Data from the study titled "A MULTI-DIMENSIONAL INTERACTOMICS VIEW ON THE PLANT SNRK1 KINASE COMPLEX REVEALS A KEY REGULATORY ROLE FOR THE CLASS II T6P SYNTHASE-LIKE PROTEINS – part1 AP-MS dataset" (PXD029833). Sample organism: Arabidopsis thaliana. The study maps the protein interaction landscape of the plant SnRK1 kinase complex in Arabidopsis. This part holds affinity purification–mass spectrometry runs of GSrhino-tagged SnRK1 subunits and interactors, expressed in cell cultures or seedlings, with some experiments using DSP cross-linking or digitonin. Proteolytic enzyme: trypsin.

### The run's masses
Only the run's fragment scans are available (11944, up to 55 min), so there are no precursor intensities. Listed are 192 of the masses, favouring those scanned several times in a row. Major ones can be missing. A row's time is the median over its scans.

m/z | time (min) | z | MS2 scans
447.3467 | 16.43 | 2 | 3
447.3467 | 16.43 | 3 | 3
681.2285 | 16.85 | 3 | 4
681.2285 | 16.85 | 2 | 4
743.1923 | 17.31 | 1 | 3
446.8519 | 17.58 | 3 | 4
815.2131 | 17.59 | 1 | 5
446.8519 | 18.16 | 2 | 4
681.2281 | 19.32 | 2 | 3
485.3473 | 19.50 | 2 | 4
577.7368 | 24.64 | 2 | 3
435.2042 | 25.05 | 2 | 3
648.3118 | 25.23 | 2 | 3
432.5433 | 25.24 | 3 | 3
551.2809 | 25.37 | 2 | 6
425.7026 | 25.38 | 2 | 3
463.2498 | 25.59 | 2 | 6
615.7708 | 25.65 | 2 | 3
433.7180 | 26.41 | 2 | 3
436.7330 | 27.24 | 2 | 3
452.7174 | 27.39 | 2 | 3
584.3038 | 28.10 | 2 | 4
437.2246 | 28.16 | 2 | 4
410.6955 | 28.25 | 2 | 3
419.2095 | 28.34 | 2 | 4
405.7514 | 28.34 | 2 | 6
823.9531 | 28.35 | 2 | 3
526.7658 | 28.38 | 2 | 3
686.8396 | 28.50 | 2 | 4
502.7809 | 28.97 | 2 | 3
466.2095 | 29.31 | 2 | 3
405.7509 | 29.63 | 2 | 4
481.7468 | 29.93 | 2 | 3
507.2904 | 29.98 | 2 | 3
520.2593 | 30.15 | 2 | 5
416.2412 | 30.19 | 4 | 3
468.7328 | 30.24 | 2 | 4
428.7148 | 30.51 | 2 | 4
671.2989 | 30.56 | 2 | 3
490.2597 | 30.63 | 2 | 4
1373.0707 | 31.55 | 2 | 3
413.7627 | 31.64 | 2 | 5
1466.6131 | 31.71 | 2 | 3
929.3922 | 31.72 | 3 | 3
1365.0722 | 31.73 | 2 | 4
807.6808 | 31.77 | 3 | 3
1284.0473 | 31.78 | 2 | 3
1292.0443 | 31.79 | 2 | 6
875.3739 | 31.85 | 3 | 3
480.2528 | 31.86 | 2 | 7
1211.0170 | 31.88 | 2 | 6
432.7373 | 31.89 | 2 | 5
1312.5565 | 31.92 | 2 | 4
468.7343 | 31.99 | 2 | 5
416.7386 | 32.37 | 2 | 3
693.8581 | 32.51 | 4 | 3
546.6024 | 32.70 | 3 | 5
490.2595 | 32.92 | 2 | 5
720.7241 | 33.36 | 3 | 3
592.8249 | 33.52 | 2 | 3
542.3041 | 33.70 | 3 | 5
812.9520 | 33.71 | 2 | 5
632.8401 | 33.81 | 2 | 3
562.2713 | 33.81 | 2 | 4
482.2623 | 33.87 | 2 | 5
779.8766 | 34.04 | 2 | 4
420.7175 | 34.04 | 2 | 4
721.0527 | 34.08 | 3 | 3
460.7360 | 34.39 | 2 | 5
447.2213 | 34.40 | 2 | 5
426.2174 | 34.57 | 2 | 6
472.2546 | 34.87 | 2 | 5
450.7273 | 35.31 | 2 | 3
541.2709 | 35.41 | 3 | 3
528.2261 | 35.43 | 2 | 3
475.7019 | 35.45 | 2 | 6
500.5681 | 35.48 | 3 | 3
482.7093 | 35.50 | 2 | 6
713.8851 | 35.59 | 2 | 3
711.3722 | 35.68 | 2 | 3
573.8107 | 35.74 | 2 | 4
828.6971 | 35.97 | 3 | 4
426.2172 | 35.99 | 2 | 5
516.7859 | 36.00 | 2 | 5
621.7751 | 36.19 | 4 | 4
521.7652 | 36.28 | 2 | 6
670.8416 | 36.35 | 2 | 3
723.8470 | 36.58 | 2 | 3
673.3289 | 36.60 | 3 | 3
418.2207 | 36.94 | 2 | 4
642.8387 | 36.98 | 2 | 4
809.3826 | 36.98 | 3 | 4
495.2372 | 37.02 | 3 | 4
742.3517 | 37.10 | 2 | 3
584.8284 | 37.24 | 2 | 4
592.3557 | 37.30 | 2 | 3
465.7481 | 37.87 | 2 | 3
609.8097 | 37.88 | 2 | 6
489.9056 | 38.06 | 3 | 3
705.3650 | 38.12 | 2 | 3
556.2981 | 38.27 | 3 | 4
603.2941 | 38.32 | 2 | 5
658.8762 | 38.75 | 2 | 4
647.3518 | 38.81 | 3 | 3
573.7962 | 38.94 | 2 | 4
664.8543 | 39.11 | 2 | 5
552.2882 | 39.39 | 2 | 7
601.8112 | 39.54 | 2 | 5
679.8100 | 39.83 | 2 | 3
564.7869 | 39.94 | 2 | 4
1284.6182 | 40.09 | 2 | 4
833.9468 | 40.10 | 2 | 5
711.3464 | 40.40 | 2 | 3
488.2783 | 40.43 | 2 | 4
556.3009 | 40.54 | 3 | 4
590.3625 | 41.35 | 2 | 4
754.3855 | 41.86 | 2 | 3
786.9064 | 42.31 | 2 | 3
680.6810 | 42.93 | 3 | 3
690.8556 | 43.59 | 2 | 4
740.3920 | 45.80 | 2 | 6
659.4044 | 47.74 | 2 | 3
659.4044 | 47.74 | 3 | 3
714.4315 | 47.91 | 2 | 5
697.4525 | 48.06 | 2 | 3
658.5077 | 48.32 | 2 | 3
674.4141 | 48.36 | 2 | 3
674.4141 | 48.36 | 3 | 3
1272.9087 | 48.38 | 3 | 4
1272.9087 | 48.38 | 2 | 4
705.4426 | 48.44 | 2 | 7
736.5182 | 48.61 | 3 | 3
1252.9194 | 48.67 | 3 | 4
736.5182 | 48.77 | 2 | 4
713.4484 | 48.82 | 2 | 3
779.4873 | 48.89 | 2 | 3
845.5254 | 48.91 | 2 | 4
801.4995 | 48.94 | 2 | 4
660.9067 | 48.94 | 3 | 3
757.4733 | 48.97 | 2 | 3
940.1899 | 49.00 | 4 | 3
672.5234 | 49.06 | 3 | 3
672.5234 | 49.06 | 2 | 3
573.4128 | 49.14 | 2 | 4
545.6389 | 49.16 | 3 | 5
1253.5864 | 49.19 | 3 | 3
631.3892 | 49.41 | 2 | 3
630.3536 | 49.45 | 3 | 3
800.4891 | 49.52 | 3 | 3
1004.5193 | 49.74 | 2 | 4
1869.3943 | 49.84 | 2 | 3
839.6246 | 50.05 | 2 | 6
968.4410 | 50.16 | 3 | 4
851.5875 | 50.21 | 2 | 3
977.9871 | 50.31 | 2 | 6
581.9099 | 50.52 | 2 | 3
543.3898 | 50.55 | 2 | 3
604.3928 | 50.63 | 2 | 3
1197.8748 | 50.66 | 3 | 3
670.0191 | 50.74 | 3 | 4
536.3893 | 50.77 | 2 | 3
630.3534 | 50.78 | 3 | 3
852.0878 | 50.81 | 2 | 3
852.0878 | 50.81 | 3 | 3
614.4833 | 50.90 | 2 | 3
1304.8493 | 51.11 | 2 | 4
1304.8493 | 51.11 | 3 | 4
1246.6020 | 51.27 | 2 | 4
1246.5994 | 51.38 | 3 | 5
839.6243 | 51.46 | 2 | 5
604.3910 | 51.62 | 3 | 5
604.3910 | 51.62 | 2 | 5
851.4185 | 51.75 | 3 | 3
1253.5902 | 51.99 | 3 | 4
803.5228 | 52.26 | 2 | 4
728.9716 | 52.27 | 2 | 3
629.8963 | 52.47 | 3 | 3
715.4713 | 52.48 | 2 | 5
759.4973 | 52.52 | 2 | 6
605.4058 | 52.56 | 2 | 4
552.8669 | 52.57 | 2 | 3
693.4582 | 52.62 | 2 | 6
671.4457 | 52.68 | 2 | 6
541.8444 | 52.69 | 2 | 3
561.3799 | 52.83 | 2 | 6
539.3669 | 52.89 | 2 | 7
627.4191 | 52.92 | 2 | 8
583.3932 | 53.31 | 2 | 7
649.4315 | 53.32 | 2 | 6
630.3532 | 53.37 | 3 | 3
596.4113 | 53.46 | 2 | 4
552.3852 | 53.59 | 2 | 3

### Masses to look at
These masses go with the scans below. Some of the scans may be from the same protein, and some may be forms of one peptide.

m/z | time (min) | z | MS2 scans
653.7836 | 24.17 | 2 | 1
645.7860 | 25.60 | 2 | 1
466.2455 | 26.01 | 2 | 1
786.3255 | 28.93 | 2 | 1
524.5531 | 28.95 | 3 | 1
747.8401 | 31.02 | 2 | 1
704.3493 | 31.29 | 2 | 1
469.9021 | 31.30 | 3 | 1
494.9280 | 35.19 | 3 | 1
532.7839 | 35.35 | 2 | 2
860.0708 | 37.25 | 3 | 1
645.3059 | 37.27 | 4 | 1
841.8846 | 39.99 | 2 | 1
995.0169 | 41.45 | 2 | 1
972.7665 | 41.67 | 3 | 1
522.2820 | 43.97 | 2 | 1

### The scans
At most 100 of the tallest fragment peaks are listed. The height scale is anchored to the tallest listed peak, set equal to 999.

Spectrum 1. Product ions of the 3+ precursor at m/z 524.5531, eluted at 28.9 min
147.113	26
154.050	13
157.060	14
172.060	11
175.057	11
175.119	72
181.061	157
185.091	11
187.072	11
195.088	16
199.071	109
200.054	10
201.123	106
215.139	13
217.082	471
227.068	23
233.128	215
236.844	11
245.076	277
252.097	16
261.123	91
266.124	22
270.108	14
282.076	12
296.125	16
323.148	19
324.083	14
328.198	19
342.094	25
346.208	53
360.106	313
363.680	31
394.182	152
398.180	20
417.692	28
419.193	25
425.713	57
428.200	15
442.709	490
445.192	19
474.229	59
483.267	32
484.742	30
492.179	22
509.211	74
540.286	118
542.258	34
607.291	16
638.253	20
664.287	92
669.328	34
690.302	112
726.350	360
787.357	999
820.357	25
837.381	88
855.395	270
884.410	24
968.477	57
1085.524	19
Peak assignments: y1+ 147.113, internal EG 187.072, internal GH 195.088, y2-NH3+ 201.123, a2+ 217.082, b2-H2O+ 227.068, b2+ 245.076, internal HQ 266.124, internal GHQ 323.148, y3-H2O+ 328.198, b3-H2O+ 342.094, y3+ 346.208, b3+ 360.106, y7++ 363.680, internal GHQA 394.182, y8-H2O++ 419.193, y8++ 428.200, y4+ 483.267, y9++ 484.742, y5+ 540.286, y10++ 542.258, y12++ 664.287, y6+ 669.328, y7+ 726.350, y8-H2O+ 837.381, y8+ 855.395, y9+ 968.477
ID: DEDEDIEGEGHQAK
Confidence: confident, 99%

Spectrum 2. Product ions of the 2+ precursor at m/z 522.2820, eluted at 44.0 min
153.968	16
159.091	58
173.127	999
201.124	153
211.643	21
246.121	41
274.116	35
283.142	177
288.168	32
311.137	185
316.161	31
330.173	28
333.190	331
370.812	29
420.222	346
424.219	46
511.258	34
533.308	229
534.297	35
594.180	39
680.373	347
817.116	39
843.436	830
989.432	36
Peak assignments: immonium W 159.091, a2+ 173.127, b2+ 201.124, internal SW-CO 246.121, internal SW 274.116, internal YF-CO 283.142, internal YF 311.137, y2-NH3+ 316.161, y2+ 333.190, y3+ 420.222, internal IYF 424.219, b4+ 511.258, y4+ 533.308, y5+ 680.373, y6+ 843.436
ID: SIYFLSWK
Confidence: confident, 99%

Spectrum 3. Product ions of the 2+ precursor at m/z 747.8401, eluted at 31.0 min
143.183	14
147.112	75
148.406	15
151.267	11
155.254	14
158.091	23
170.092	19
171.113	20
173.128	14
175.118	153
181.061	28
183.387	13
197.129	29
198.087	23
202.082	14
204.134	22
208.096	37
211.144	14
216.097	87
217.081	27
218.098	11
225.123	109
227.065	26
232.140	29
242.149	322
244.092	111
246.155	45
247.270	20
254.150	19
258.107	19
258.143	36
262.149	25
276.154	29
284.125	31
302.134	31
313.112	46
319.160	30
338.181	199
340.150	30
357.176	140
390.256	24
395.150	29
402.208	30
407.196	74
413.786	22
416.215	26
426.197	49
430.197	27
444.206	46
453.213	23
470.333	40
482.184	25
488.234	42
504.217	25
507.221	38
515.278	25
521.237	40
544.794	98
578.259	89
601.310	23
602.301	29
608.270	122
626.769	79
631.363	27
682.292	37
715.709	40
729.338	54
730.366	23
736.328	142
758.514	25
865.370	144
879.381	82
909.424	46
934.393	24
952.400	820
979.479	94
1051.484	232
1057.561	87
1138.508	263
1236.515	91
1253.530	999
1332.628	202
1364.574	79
Peak assignments: y1+ 147.112, internal QS-H2O 198.087, internal SN 202.082, internal QS 216.097, internal SE 217.081, b2-NH3+ 225.123, b2+ 242.149, internal QD 244.092, internal EQ 258.107, y2-H2O+ 258.143, y2+ 276.154, internal DSV-H2O 284.125, internal DSV 302.134, b3-NH3+ 340.150, b3+ 357.176, y3+ 407.196, a4+ 416.215, b4-H2O+ 426.197, b4+ 444.206, y4-NH3+ 504.217, y4+ 521.237, y5+ 608.270, y12-H2O++ 682.292, y6+ 736.328, y7+ 865.370, y8-H2O+ 934.393, y8+ 952.400, y10+ 1138.508, y11+ 1253.530
ID: LQDSVSEQSNMEK
Confidence: confident, 99%

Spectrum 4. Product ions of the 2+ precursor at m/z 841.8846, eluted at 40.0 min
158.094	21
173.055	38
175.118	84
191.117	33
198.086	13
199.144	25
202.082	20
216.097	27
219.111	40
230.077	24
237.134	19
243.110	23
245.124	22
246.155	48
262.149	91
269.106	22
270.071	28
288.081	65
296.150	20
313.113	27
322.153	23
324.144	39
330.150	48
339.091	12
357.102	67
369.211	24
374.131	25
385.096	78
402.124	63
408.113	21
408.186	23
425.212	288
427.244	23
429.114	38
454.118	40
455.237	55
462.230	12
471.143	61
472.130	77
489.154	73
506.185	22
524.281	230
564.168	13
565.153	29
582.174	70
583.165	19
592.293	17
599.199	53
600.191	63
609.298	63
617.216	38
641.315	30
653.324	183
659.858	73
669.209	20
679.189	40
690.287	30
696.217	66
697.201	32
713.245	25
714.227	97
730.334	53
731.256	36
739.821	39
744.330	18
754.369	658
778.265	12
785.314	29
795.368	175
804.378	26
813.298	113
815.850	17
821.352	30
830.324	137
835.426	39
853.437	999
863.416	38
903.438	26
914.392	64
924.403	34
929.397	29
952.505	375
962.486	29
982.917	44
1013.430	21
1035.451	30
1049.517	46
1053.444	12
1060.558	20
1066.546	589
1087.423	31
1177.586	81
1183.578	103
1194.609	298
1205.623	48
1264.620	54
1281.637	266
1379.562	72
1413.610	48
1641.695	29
Peak assignments: y1-NH3+ 158.094, b2+ 173.055, y1+ 175.118, internal SQ-H2O 198.086, internal VV 199.144, internal NS 202.082, internal SQ 216.097, internal DN 230.077, internal QN 243.110, y2-NH3+ 245.124, y2+ 262.149, b3-H2O+ 270.071, b3+ 288.081, a4+ 374.131, b4-NH3+ 385.096, b4+ 402.124, y3-NH3+ 408.186, y3+ 425.212, b5-H2O+ 471.143, b5-NH3+ 472.130, b5+ 489.154, y4+ 524.281, b6-H2O+ 599.199, b6-NH3+ 600.191, b6+ 617.216, y5+ 653.324, b7-H2O+ 713.245, b7-NH3+ 714.227, b7+ 731.256, y6+ 754.369, b8-NH3+ 813.298, b8+ 830.324, y7-H2O+ 835.426, y7+ 853.437, b9+ 929.397, y8+ 952.505, y9-NH3+ 1049.517, y9+ 1066.546, y10-NH3+ 1177.586, y10+ 1194.609, y11-NH3+ 1264.620, y11+ 1281.637
ID: N[Deamidated]GDNSQNVVTEVYSR
Confidence: confident, 99%

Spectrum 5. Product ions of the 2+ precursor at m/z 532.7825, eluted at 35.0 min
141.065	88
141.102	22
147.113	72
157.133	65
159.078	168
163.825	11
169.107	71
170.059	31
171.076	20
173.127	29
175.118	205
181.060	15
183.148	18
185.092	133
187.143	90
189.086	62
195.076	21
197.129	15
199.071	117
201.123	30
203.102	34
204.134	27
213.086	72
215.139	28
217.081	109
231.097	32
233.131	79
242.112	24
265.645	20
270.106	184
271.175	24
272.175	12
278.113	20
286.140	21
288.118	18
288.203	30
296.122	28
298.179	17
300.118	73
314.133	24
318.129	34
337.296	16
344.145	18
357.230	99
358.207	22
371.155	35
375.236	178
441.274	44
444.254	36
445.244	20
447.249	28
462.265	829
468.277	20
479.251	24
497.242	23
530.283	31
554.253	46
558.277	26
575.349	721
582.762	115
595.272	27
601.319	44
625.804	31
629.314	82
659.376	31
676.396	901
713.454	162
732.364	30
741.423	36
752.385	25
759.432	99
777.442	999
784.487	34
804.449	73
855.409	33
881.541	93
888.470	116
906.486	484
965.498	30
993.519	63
Peak assignments: b2-H2O+ 141.065, b2+ 159.078, internal LS-CO 173.127, y1+ 175.118, internal TT-H2O 185.092, internal TL-CO 187.143, internal SE-CO 189.086, internal TL-H2O 197.129, internal SE-H2O 199.071, internal LS 201.123, internal TT 203.102, internal ET-H2O 213.086, internal TL 215.139, internal SE 217.081, internal ET 231.097, b3-H2O+ 270.106, y2-NH3+ 271.175, b3+ 288.118, y2+ 288.203, internal SET-H2O 300.118, internal SET 318.129, y3-NH3+ 358.207, b4-H2O+ 371.155, y3+ 375.236, y4-H2O+ 444.254, y4-NH3+ 445.244, y4+ 462.265, y5+ 575.349, y6-NH3+ 659.376, y6+ 676.396, y7-H2O+ 759.432, y7+ 777.442, y8-H2O+ 888.470, y8+ 906.486, y9+ 993.519
ID: ASETTLSSLR
Confidence: confident, 99%

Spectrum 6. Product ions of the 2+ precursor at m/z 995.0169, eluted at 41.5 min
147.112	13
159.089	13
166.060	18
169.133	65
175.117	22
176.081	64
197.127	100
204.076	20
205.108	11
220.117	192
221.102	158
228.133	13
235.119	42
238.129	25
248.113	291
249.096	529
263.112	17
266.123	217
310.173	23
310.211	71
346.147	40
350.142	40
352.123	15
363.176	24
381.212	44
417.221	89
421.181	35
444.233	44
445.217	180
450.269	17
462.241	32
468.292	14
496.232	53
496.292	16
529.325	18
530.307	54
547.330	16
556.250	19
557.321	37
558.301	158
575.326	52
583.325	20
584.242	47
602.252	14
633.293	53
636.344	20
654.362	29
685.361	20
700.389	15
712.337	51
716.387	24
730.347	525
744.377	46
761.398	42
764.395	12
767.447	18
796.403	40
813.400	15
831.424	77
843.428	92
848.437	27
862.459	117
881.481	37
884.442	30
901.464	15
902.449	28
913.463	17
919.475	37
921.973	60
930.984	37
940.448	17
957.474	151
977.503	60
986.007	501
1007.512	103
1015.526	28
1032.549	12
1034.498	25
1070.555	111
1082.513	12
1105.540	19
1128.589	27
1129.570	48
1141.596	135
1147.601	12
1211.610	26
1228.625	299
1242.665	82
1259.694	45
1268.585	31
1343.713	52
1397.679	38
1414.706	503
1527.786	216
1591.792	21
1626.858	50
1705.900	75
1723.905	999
Peak assignments: y1+ 147.112, immonium W 159.089, internal PV-CO 169.133, internal PV 197.127, internal IN 228.133, internal HP 235.119, a2+ 238.129, b2-H2O+ 248.113, b2-NH3+ 249.096, b2+ 266.123, y2+ 310.173, internal PVI 310.211, b3-NH3+ 346.147, internal PHD 350.142, b3+ 363.176, y3+ 381.212, internal PHDA 421.181, b4-H2O+ 444.233, b4-NH3+ 445.217, b4+ 462.241, y4+ 496.232, internal PVIW 496.292, a5+ 547.330, b5-H2O+ 557.321, b5-NH3+ 558.301, b5+ 575.326, internal PHDAY 584.242, y5+ 633.293, y6-H2O+ 712.337, y6+ 730.347, b6-NH3+ 744.377, b6+ 761.398, y13++ 764.395, b14-NH3++ 796.403, y7+ 843.428, b7+ 848.437, y15++ 862.459, b8-H2O+ 901.464, b8-NH3+ 902.449, b16-NH3++ 913.463, b8+ 919.475, b16++ 921.973, y16++ 930.984, y8-NH3+ 940.448, y8+ 957.474, prec-H2O++ 986.007, b9-NH3+ 1015.526, b9+ 1032.549, y9+ 1070.555, b10-H2O+ 1128.589, b10-NH3+ 1129.570, y10+ 1141.596, y11-NH3+ 1211.610, y11+ 1228.625, b11-NH3+ 1242.665, b11+ 1259.694, y12-NH3+ 1397.679, y12+ 1414.706, y13+ 1527.786, b14-NH3+ 1591.792, y14+ 1626.858, y15-H2O+ 1705.900, y15+ 1723.905
ID: QHPVIWSAINLPHDAYK
Confidence: confident, 99%

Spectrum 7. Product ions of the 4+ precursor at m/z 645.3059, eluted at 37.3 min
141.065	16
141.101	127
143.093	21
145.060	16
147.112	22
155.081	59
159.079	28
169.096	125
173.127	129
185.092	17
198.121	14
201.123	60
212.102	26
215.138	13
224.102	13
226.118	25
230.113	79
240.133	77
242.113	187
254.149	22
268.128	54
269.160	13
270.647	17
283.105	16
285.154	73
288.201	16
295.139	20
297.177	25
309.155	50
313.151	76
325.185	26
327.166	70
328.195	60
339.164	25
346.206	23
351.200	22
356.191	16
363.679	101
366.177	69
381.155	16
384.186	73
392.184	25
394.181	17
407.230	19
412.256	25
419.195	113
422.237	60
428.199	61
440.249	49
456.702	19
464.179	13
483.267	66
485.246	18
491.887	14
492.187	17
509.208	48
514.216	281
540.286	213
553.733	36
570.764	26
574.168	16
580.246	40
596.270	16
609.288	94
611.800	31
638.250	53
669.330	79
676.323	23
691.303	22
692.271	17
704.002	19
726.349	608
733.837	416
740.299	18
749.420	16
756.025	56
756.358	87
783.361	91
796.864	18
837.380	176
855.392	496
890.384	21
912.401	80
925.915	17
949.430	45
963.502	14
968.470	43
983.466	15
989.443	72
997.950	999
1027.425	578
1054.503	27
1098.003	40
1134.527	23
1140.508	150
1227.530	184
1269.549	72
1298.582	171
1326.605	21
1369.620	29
Compared with scan 1, the neutral mass is about 1006.56 Da heavier. The peaks in common include that scan's y4+, y5+, y6+, y7+, y7++, y8+, y8++ and y9+.
Peak assignments: internal PA-CO 141.101, b2+ 145.060, y1+ 147.112, internal GP 155.081, internal PA 169.096, y2-NH3+ 201.123, internal AAS-H2O 212.102, b3-H2O+ 224.102, internal GPA 226.118, internal AAS 230.113, internal PAA 240.133, b3+ 242.113, y5++ 270.647, a4+ 285.154, b4-H2O+ 295.139, b4+ 313.151, internal PAAS 327.166, y3-H2O+ 328.195, y3+ 346.206, a5+ 356.191, y7++ 363.679, b5-H2O+ 366.177, b5+ 384.186, internal GHQA 394.181, y8-H2O++ 419.195, y8++ 428.199, internal PAASL 440.249, y4+ 483.267, y5+ 540.286, y23++++ 609.288, y6+ 669.330, y7+ 726.349, y21+++ 756.025, y21+++ isotope 756.358, b16-H2O++ 796.864, y8-H2O+ 837.380, y8+ 855.392, y16-NH3++ 912.401, y17++ 949.430, y9+ 968.470, y18-NH3++ 989.443, y18++ 997.950, y19++ 1054.503, y20++ 1098.003
ID: SGPAASLPGLRDEDEDIEGEGHQAK
Confidence: confident, 99%

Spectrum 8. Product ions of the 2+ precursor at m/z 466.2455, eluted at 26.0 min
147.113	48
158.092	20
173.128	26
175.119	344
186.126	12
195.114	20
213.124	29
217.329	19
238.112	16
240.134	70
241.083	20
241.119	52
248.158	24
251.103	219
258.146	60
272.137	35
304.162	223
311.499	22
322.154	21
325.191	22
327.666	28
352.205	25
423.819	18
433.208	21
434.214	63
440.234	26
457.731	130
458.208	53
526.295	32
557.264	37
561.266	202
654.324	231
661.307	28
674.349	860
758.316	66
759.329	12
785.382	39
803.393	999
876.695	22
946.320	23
Peak assignments: y1-NH3+ 158.092, y1+ 175.119, b2-H2O+ 240.134, b2-NH3+ 241.119, b2+ 258.146, y2+ 304.162, y3+ 433.208, prec-NH3++ 457.731, y4+ 561.266, y5+ 674.349, y6-H2O+ 785.382, y6+ 803.393
ID: KELQEER
Confidence: confident, 99%

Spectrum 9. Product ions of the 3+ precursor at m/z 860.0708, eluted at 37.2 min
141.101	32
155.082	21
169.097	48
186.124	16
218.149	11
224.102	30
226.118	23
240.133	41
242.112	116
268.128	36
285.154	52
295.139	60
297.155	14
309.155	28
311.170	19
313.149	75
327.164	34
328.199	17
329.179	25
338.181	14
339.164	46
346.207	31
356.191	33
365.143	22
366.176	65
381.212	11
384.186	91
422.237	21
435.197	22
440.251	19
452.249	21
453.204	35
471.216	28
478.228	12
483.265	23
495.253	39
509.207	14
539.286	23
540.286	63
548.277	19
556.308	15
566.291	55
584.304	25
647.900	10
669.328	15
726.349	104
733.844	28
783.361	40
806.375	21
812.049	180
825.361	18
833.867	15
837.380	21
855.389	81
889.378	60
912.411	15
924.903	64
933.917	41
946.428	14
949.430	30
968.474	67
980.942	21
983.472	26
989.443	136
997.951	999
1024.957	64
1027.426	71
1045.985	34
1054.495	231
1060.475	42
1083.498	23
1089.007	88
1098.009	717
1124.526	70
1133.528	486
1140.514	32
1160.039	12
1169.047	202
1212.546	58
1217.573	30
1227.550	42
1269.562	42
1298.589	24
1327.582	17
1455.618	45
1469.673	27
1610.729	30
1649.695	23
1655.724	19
Same neutral mass as scan 7, at another charge and at about the same time. Shared peaks include that scan's y6+, y7+, y8+, y9+, y17++, y18++, y19++ and y20++.
Peak assignments: internal PA-CO 141.101, internal GP 155.082, internal PA 169.097, y2+ 218.149, b3-H2O+ 224.102, internal GPA 226.118, internal PAA 240.133, b3+ 242.112, a4+ 285.154, b4-H2O+ 295.139, internal GPAA 297.155, b4+ 313.149, internal PAAS 327.164, y3-H2O+ 328.199, y3-NH3+ 329.179, y3+ 346.207, a5+ 356.191, b5-H2O+ 366.176, b5+ 384.186, internal PAASL 440.251, b6-H2O+ 453.204, b6+ 471.216, y4+ 483.265, y5+ 540.286, a7+ 556.308, b7-H2O+ 566.291, b7+ 584.304, y6+ 669.328, y7+ 726.349, y23+++ 812.049, y8-H2O+ 837.380, y8+ 855.389, b19-H2O++ 946.428, y17++ 949.430, y9+ 968.474, y18-NH3++ 989.443, y18++ 997.951, y19-NH3++ 1045.985, y19++ 1054.495, y10+ 1083.498, y20-H2O++ 1089.007, y20++ 1098.009, y21-H2O++ 1124.526, y21++ 1133.528, y22-H2O++ 1160.039, y22++ 1169.047, y11+ 1212.546, y23++ 1217.573, y12+ 1327.582, b16+ 1610.729
ID: SGPAASLPGLRDEDEDIEGEGHQAK
Confidence: confident, 99%

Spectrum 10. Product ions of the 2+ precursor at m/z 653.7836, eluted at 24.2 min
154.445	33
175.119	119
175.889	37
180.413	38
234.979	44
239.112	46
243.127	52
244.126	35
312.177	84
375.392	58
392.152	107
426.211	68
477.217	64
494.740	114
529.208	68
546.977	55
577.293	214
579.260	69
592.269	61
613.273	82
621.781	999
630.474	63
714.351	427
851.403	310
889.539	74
Peak assignments: y1+ 175.119, y2+ 312.177, y6++ 426.211, y7++ 494.740, y4+ 577.293, prec-CH4SO++ 621.781, y5+ 714.351, y6+ 851.403
ID: [Acetyl]-M[Oxidation]EHHHQHHR
Confidence: confident, 99%

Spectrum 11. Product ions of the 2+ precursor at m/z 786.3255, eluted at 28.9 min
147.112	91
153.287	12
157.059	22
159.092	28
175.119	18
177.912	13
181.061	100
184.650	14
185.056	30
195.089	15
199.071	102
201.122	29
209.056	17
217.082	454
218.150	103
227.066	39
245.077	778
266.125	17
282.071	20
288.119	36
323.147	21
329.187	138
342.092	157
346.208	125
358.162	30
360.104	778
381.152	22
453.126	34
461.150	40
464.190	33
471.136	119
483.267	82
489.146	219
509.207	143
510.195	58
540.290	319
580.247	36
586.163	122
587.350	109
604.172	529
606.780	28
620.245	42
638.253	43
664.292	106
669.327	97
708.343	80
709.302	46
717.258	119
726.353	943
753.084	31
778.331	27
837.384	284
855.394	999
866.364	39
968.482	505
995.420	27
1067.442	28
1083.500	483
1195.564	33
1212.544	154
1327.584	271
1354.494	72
The same neutral mass as scan 1, in a different charge state and at about the same time. Shared peaks include that scan's y3+, y4+, y5+, y6+, y7+, y8+, y9+ and y12++.
Peak assignments: y1+ 147.112, internal GH 195.089, y2-NH3+ 201.122, a2+ 217.082, y2+ 218.150, b2-H2O+ 227.066, b2+ 245.077, internal HQ 266.125, internal GHQ 323.147, b3-H2O+ 342.092, y3+ 346.208, internal EDI 358.162, b3+ 360.104, internal GEGH 381.152, a4+ 461.150, b4-H2O+ 471.136, y4+ 483.267, b4+ 489.146, y5+ 540.290, b5-H2O+ 586.163, b5+ 604.172, y11++ 606.780, y12++ 664.292, y6+ 669.327, y7-H2O+ 708.343, b6+ 717.258, y7+ 726.353, y8-H2O+ 837.384, y8+ 855.394, y9+ 968.482, y10+ 1083.500, y11+ 1212.544, y12+ 1327.584, b12+ 1354.494
ID: DEDEDIEGEGHQAK
Confidence: confident, 99%

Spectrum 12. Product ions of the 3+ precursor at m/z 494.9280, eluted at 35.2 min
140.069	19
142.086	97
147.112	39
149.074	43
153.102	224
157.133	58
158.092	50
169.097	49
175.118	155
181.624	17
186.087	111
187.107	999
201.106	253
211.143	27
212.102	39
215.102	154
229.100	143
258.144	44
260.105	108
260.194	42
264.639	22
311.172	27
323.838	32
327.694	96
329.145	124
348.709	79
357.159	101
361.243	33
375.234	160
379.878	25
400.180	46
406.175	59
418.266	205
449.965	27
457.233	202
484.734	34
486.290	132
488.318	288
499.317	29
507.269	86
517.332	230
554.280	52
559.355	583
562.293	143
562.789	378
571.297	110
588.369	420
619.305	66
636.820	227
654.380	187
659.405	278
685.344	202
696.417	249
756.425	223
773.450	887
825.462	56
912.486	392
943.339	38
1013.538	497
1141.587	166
Peak assignments: y1-NH3+ 158.092, y1+ 175.118, b2+ 211.143, y6++ 348.709, internal PMQ 357.159, y3+ 375.234, y12+++ 457.233, y4+ 488.318, y9++ 507.269, y5+ 559.355, y10-H2O++ 562.293, y10-NH3++ 562.789, b5+ 571.297, y11++ 636.820, y12++ 685.344, y6+ 696.417, y7+ 825.462, y8+ 912.486, y9+ 1013.538, y10+ 1141.587
ID: IPMQTSEHALTVR
Confidence: confident, 99%
Probable co-eluting peptide: DVNAAVGTIK [z=2] - y1+ 147.112, b2+ 215.102, y2+ 260.194, b3+ 329.145, y3+ 361.243, b4+ 400.180, y4+ 418.266, y5+ 517.332, y6+ 588.369, y7+ 659.405, y8+ 773.450

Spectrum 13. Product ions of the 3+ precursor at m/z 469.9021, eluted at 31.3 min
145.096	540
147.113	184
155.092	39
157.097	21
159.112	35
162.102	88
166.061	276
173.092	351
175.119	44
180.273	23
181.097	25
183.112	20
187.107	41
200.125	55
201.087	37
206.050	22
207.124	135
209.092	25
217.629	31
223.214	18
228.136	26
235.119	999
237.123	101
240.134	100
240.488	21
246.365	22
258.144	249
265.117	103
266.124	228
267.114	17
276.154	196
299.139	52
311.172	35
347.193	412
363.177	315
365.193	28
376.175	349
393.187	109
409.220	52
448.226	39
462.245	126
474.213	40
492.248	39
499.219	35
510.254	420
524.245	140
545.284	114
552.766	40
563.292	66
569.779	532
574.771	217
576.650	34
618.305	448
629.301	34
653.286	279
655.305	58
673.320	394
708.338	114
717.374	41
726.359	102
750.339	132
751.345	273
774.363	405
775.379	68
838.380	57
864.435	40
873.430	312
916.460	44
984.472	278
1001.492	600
Peak assignments: a2+ 145.096, y1+ 147.113, b2+ 173.092, internal AE 201.087, internal PH-CO 207.124, internal QV 228.136, internal PH 235.119, internal TY-CO 237.123, y2-H2O+ 258.144, internal TY 265.117, internal HQ 266.124, y2+ 276.154, y3+ 347.193, internal PHQ 363.177, internal HQV 365.193, internal PHQV 462.245, y4-H2O+ 492.248, internal TYYA 499.219, y4+ 510.254, internal PHQVT 563.292, y9++ 569.779, y10++ 618.305, y5-H2O+ 655.305, y5+ 673.320, internal PHQVTY 726.359, y6+ 774.363, y7+ 873.430, y8-NH3+ 984.472, y8+ 1001.492
ID: ATPHQVTYYAEK
Confidence: confident, 99%
Probable co-eluting peptide: VSPEDAYR [z=2] - y1+ 175.119, b2+ 187.107, y3+ 409.220, y4+ 524.245, y5+ 653.286, y6+ 750.339

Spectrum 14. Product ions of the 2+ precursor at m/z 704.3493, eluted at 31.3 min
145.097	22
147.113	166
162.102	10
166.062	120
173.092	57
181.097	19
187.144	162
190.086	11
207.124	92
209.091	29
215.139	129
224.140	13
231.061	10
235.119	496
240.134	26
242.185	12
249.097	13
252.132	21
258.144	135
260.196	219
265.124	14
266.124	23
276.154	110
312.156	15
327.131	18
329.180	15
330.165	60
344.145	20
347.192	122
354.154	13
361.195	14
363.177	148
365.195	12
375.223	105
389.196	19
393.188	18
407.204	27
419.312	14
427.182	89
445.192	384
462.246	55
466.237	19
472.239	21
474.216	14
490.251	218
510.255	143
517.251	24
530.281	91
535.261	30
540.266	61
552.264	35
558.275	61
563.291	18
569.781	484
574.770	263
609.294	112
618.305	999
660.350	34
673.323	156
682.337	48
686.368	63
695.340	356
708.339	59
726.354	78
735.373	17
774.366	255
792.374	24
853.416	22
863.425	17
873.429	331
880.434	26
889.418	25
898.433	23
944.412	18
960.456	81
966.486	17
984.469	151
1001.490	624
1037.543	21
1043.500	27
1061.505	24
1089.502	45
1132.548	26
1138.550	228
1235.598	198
The same neutral mass as scan 13, at another charge and at about the same time. Shared peaks include that scan's y3+, y4+, y5+, y6+, y7+, y8+, y9++ and y10++.
Peak assignments: a2+ 145.097, y1+ 147.113, b2+ 173.092, internal PH-CO 207.124, internal PH 235.119, b3-H2O+ 252.132, y2-H2O+ 258.144, internal HQ 266.124, y2+ 276.154, internal YY 327.131, y3-H2O+ 329.180, y3-NH3+ 330.165, y3+ 347.192, internal PHQ 363.177, internal HQV 365.195, b4-H2O+ 389.196, b4+ 407.204, internal PHQV 462.246, internal HQVT 466.237, y4+ 510.255, b5-H2O+ 517.251, b5+ 535.261, internal PHQVT 563.291, y9++ 569.781, y10-H2O++ 609.294, y10++ 618.305, y5+ 673.323, prec-H2O++ 695.340, internal PHQVTY 726.354, b7+ 735.373, y6+ 774.366, y7+ 873.429, b8-H2O+ 880.434, b8+ 898.433, y8-NH3+ 984.469, y8+ 1001.490, b9-H2O+ 1043.500, b9+ 1061.505, b10+ 1132.548, y9+ 1138.550, y10+ 1235.598
ID: ATPHQVTYYAEK
Confidence: confident, 99%

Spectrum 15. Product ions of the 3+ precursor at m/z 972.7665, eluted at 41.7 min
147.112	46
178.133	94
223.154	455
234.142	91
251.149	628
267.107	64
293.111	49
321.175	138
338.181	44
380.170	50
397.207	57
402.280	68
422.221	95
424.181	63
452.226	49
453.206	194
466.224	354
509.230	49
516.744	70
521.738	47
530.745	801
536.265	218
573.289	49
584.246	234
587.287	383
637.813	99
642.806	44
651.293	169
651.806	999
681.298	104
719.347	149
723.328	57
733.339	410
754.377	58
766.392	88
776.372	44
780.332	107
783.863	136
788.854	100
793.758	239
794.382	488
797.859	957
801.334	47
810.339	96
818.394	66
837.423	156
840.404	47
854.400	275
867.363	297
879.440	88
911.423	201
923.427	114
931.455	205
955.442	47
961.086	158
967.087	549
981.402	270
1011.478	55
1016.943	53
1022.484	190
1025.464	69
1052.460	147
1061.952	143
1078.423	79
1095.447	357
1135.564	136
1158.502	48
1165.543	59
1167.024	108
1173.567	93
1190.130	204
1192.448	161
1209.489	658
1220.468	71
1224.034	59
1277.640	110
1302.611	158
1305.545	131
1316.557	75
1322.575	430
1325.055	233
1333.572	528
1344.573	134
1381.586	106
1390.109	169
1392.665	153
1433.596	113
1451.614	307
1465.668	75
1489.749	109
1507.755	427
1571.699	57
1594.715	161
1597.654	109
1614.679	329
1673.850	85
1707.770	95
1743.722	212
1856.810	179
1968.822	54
Peak assignments: y1+ 147.112, a2+ 223.154, y2+ 234.142, b2+ 251.149, internal HE 267.107, internal EY 293.111, y3+ 321.175, b3+ 338.181, y4+ 422.221, b4+ 453.206, b8++ 466.224, internal HELE 509.230, b9-H2O++ 521.738, b9++ 530.745, y5+ 536.265, b5+ 584.246, b10++ 587.287, b11-H2O++ 642.806, y6+ 651.293, b11++ 651.806, b6+ 681.298, b12++ 733.339, a7+ 766.392, b7-H2O+ 776.372, y7+ 780.332, b13-H2O++ 788.854, b7+ 794.382, b13++ 797.859, b14++ 854.400, y8+ 867.363, b15++ 911.423, prec-NH3+++ 967.087, y9+ 981.402, b17-NH3++ 1016.943, b17++ 1025.464, y18++ 1061.952, y10-NH3+ 1078.423, y10+ 1095.447, y20-NH3++ 1158.502, y20++ 1167.024, b10+ 1173.567, y11+ 1209.489, y21-NH3++ 1224.034, b11+ 1302.611, y12-NH3+ 1305.545, y12+ 1322.575, y23-NH3++ 1325.055, y23++ 1333.572, y24++ 1390.109, y13-H2O+ 1433.596, y13+ 1451.614, b12+ 1465.668, b13+ 1594.715, y14-NH3+ 1597.654, y14+ 1614.679, y15+ 1743.722, y16+ 1856.810, y17-NH3+ 1968.822
ID: HLSDMPIHELEYELNNNSEDNTSSK
Confidence: confident, 99%
Probable co-eluting peptide: QGSPALDAALGFGEDDVRK [z=2] - y3+ 402.280, y7+ 818.394, y9+ 1022.484, y10+ 1135.564, y12+ 1277.640, y13+ 1392.665, y16+ 1673.850

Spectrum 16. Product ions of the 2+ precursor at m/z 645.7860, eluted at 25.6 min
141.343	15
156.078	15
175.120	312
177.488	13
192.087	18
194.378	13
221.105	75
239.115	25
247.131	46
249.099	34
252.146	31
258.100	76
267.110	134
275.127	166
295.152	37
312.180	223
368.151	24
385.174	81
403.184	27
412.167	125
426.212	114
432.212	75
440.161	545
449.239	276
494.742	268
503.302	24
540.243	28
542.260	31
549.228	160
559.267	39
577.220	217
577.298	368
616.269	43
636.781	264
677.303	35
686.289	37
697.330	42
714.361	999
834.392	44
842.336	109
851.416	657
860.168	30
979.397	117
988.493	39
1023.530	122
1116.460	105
Against scan 10, this peptide measures about 16.00 Da lighter. Shared peaks include that scan's y1+, y2+, y4+, y5+, y6+, y6++ and y7++.
Peak assignments: y1+ 175.120, internal EH-CO 239.115, internal HH-CO 247.131, internal EH-H2O 249.099, internal EH 267.110, internal HH 275.127, y2-NH3+ 295.152, y2+ 312.180, internal HHQ 403.184, a3+ 412.167, y6++ 426.212, y3-NH3+ 432.212, b3+ 440.161, y3+ 449.239, y7++ 494.742, internal HHHQ 540.243, a4+ 549.228, y8++ 559.267, b4+ 577.220, y4+ 577.298, prec-H2O++ 636.781, y5-NH3+ 697.330, y5+ 714.361, y6-NH3+ 834.392, b6+ 842.336, y6+ 851.416, b7+ 979.397, b8+ 1116.460
ID: [Acetyl]-MEHHHQHHR
Confidence: confident, 99%

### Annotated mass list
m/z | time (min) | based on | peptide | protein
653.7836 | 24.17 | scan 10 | [Acetyl]-M[Oxidation]EHHHQHHR | EULS3
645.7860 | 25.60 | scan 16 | [Acetyl]-MEHHHQHHR | EULS3
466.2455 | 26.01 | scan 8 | KELQEER | NUA
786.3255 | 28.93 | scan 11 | DEDEDIEGEGHQAK | CPSF160
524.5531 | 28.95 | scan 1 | DEDEDIEGEGHQAK | CPSF160
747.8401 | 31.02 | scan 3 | LQDSVSEQSNMEK | NUA
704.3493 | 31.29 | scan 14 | ATPHQVTYYAEK | CPSF160
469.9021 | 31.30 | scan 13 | ATPHQVTYYAEK | CPSF160
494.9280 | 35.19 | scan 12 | IPMQTSEHALTVR | CPSF160
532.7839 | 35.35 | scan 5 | ASETTLSSLR | LUX
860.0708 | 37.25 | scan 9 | SGPAASLPGLRDEDEDIEGEGHQAK | CPSF160
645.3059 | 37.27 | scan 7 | SGPAASLPGLRDEDEDIEGEGHQAK | CPSF160
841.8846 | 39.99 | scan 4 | N[Deamidated]GDNSQNVVTEVYSR | CPSF160
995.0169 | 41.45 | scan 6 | QHPVIWSAINLPHDAYK | CPSF160
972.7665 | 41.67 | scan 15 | HLSDMPIHELEYELNNNSEDNTSSK | a variant or close relative of CPSF160
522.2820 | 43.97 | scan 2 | SIYFLSWK | CPSF160

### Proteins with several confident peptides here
- Scans 1, 2, 4, 6, 7, 9, 11, 12, 13, 14 and 15: 8 peptides of Cleavage and polyadenylation specificity factor subunit 1 (CPSF160, Q9FGR0) or of its close relatives.
- Scans 3 and 8: 2 peptides of Nuclear-pore anchor (NUA, A4GSN8). These scans cover residues 476-488 and 858-864 of its 2093 residues.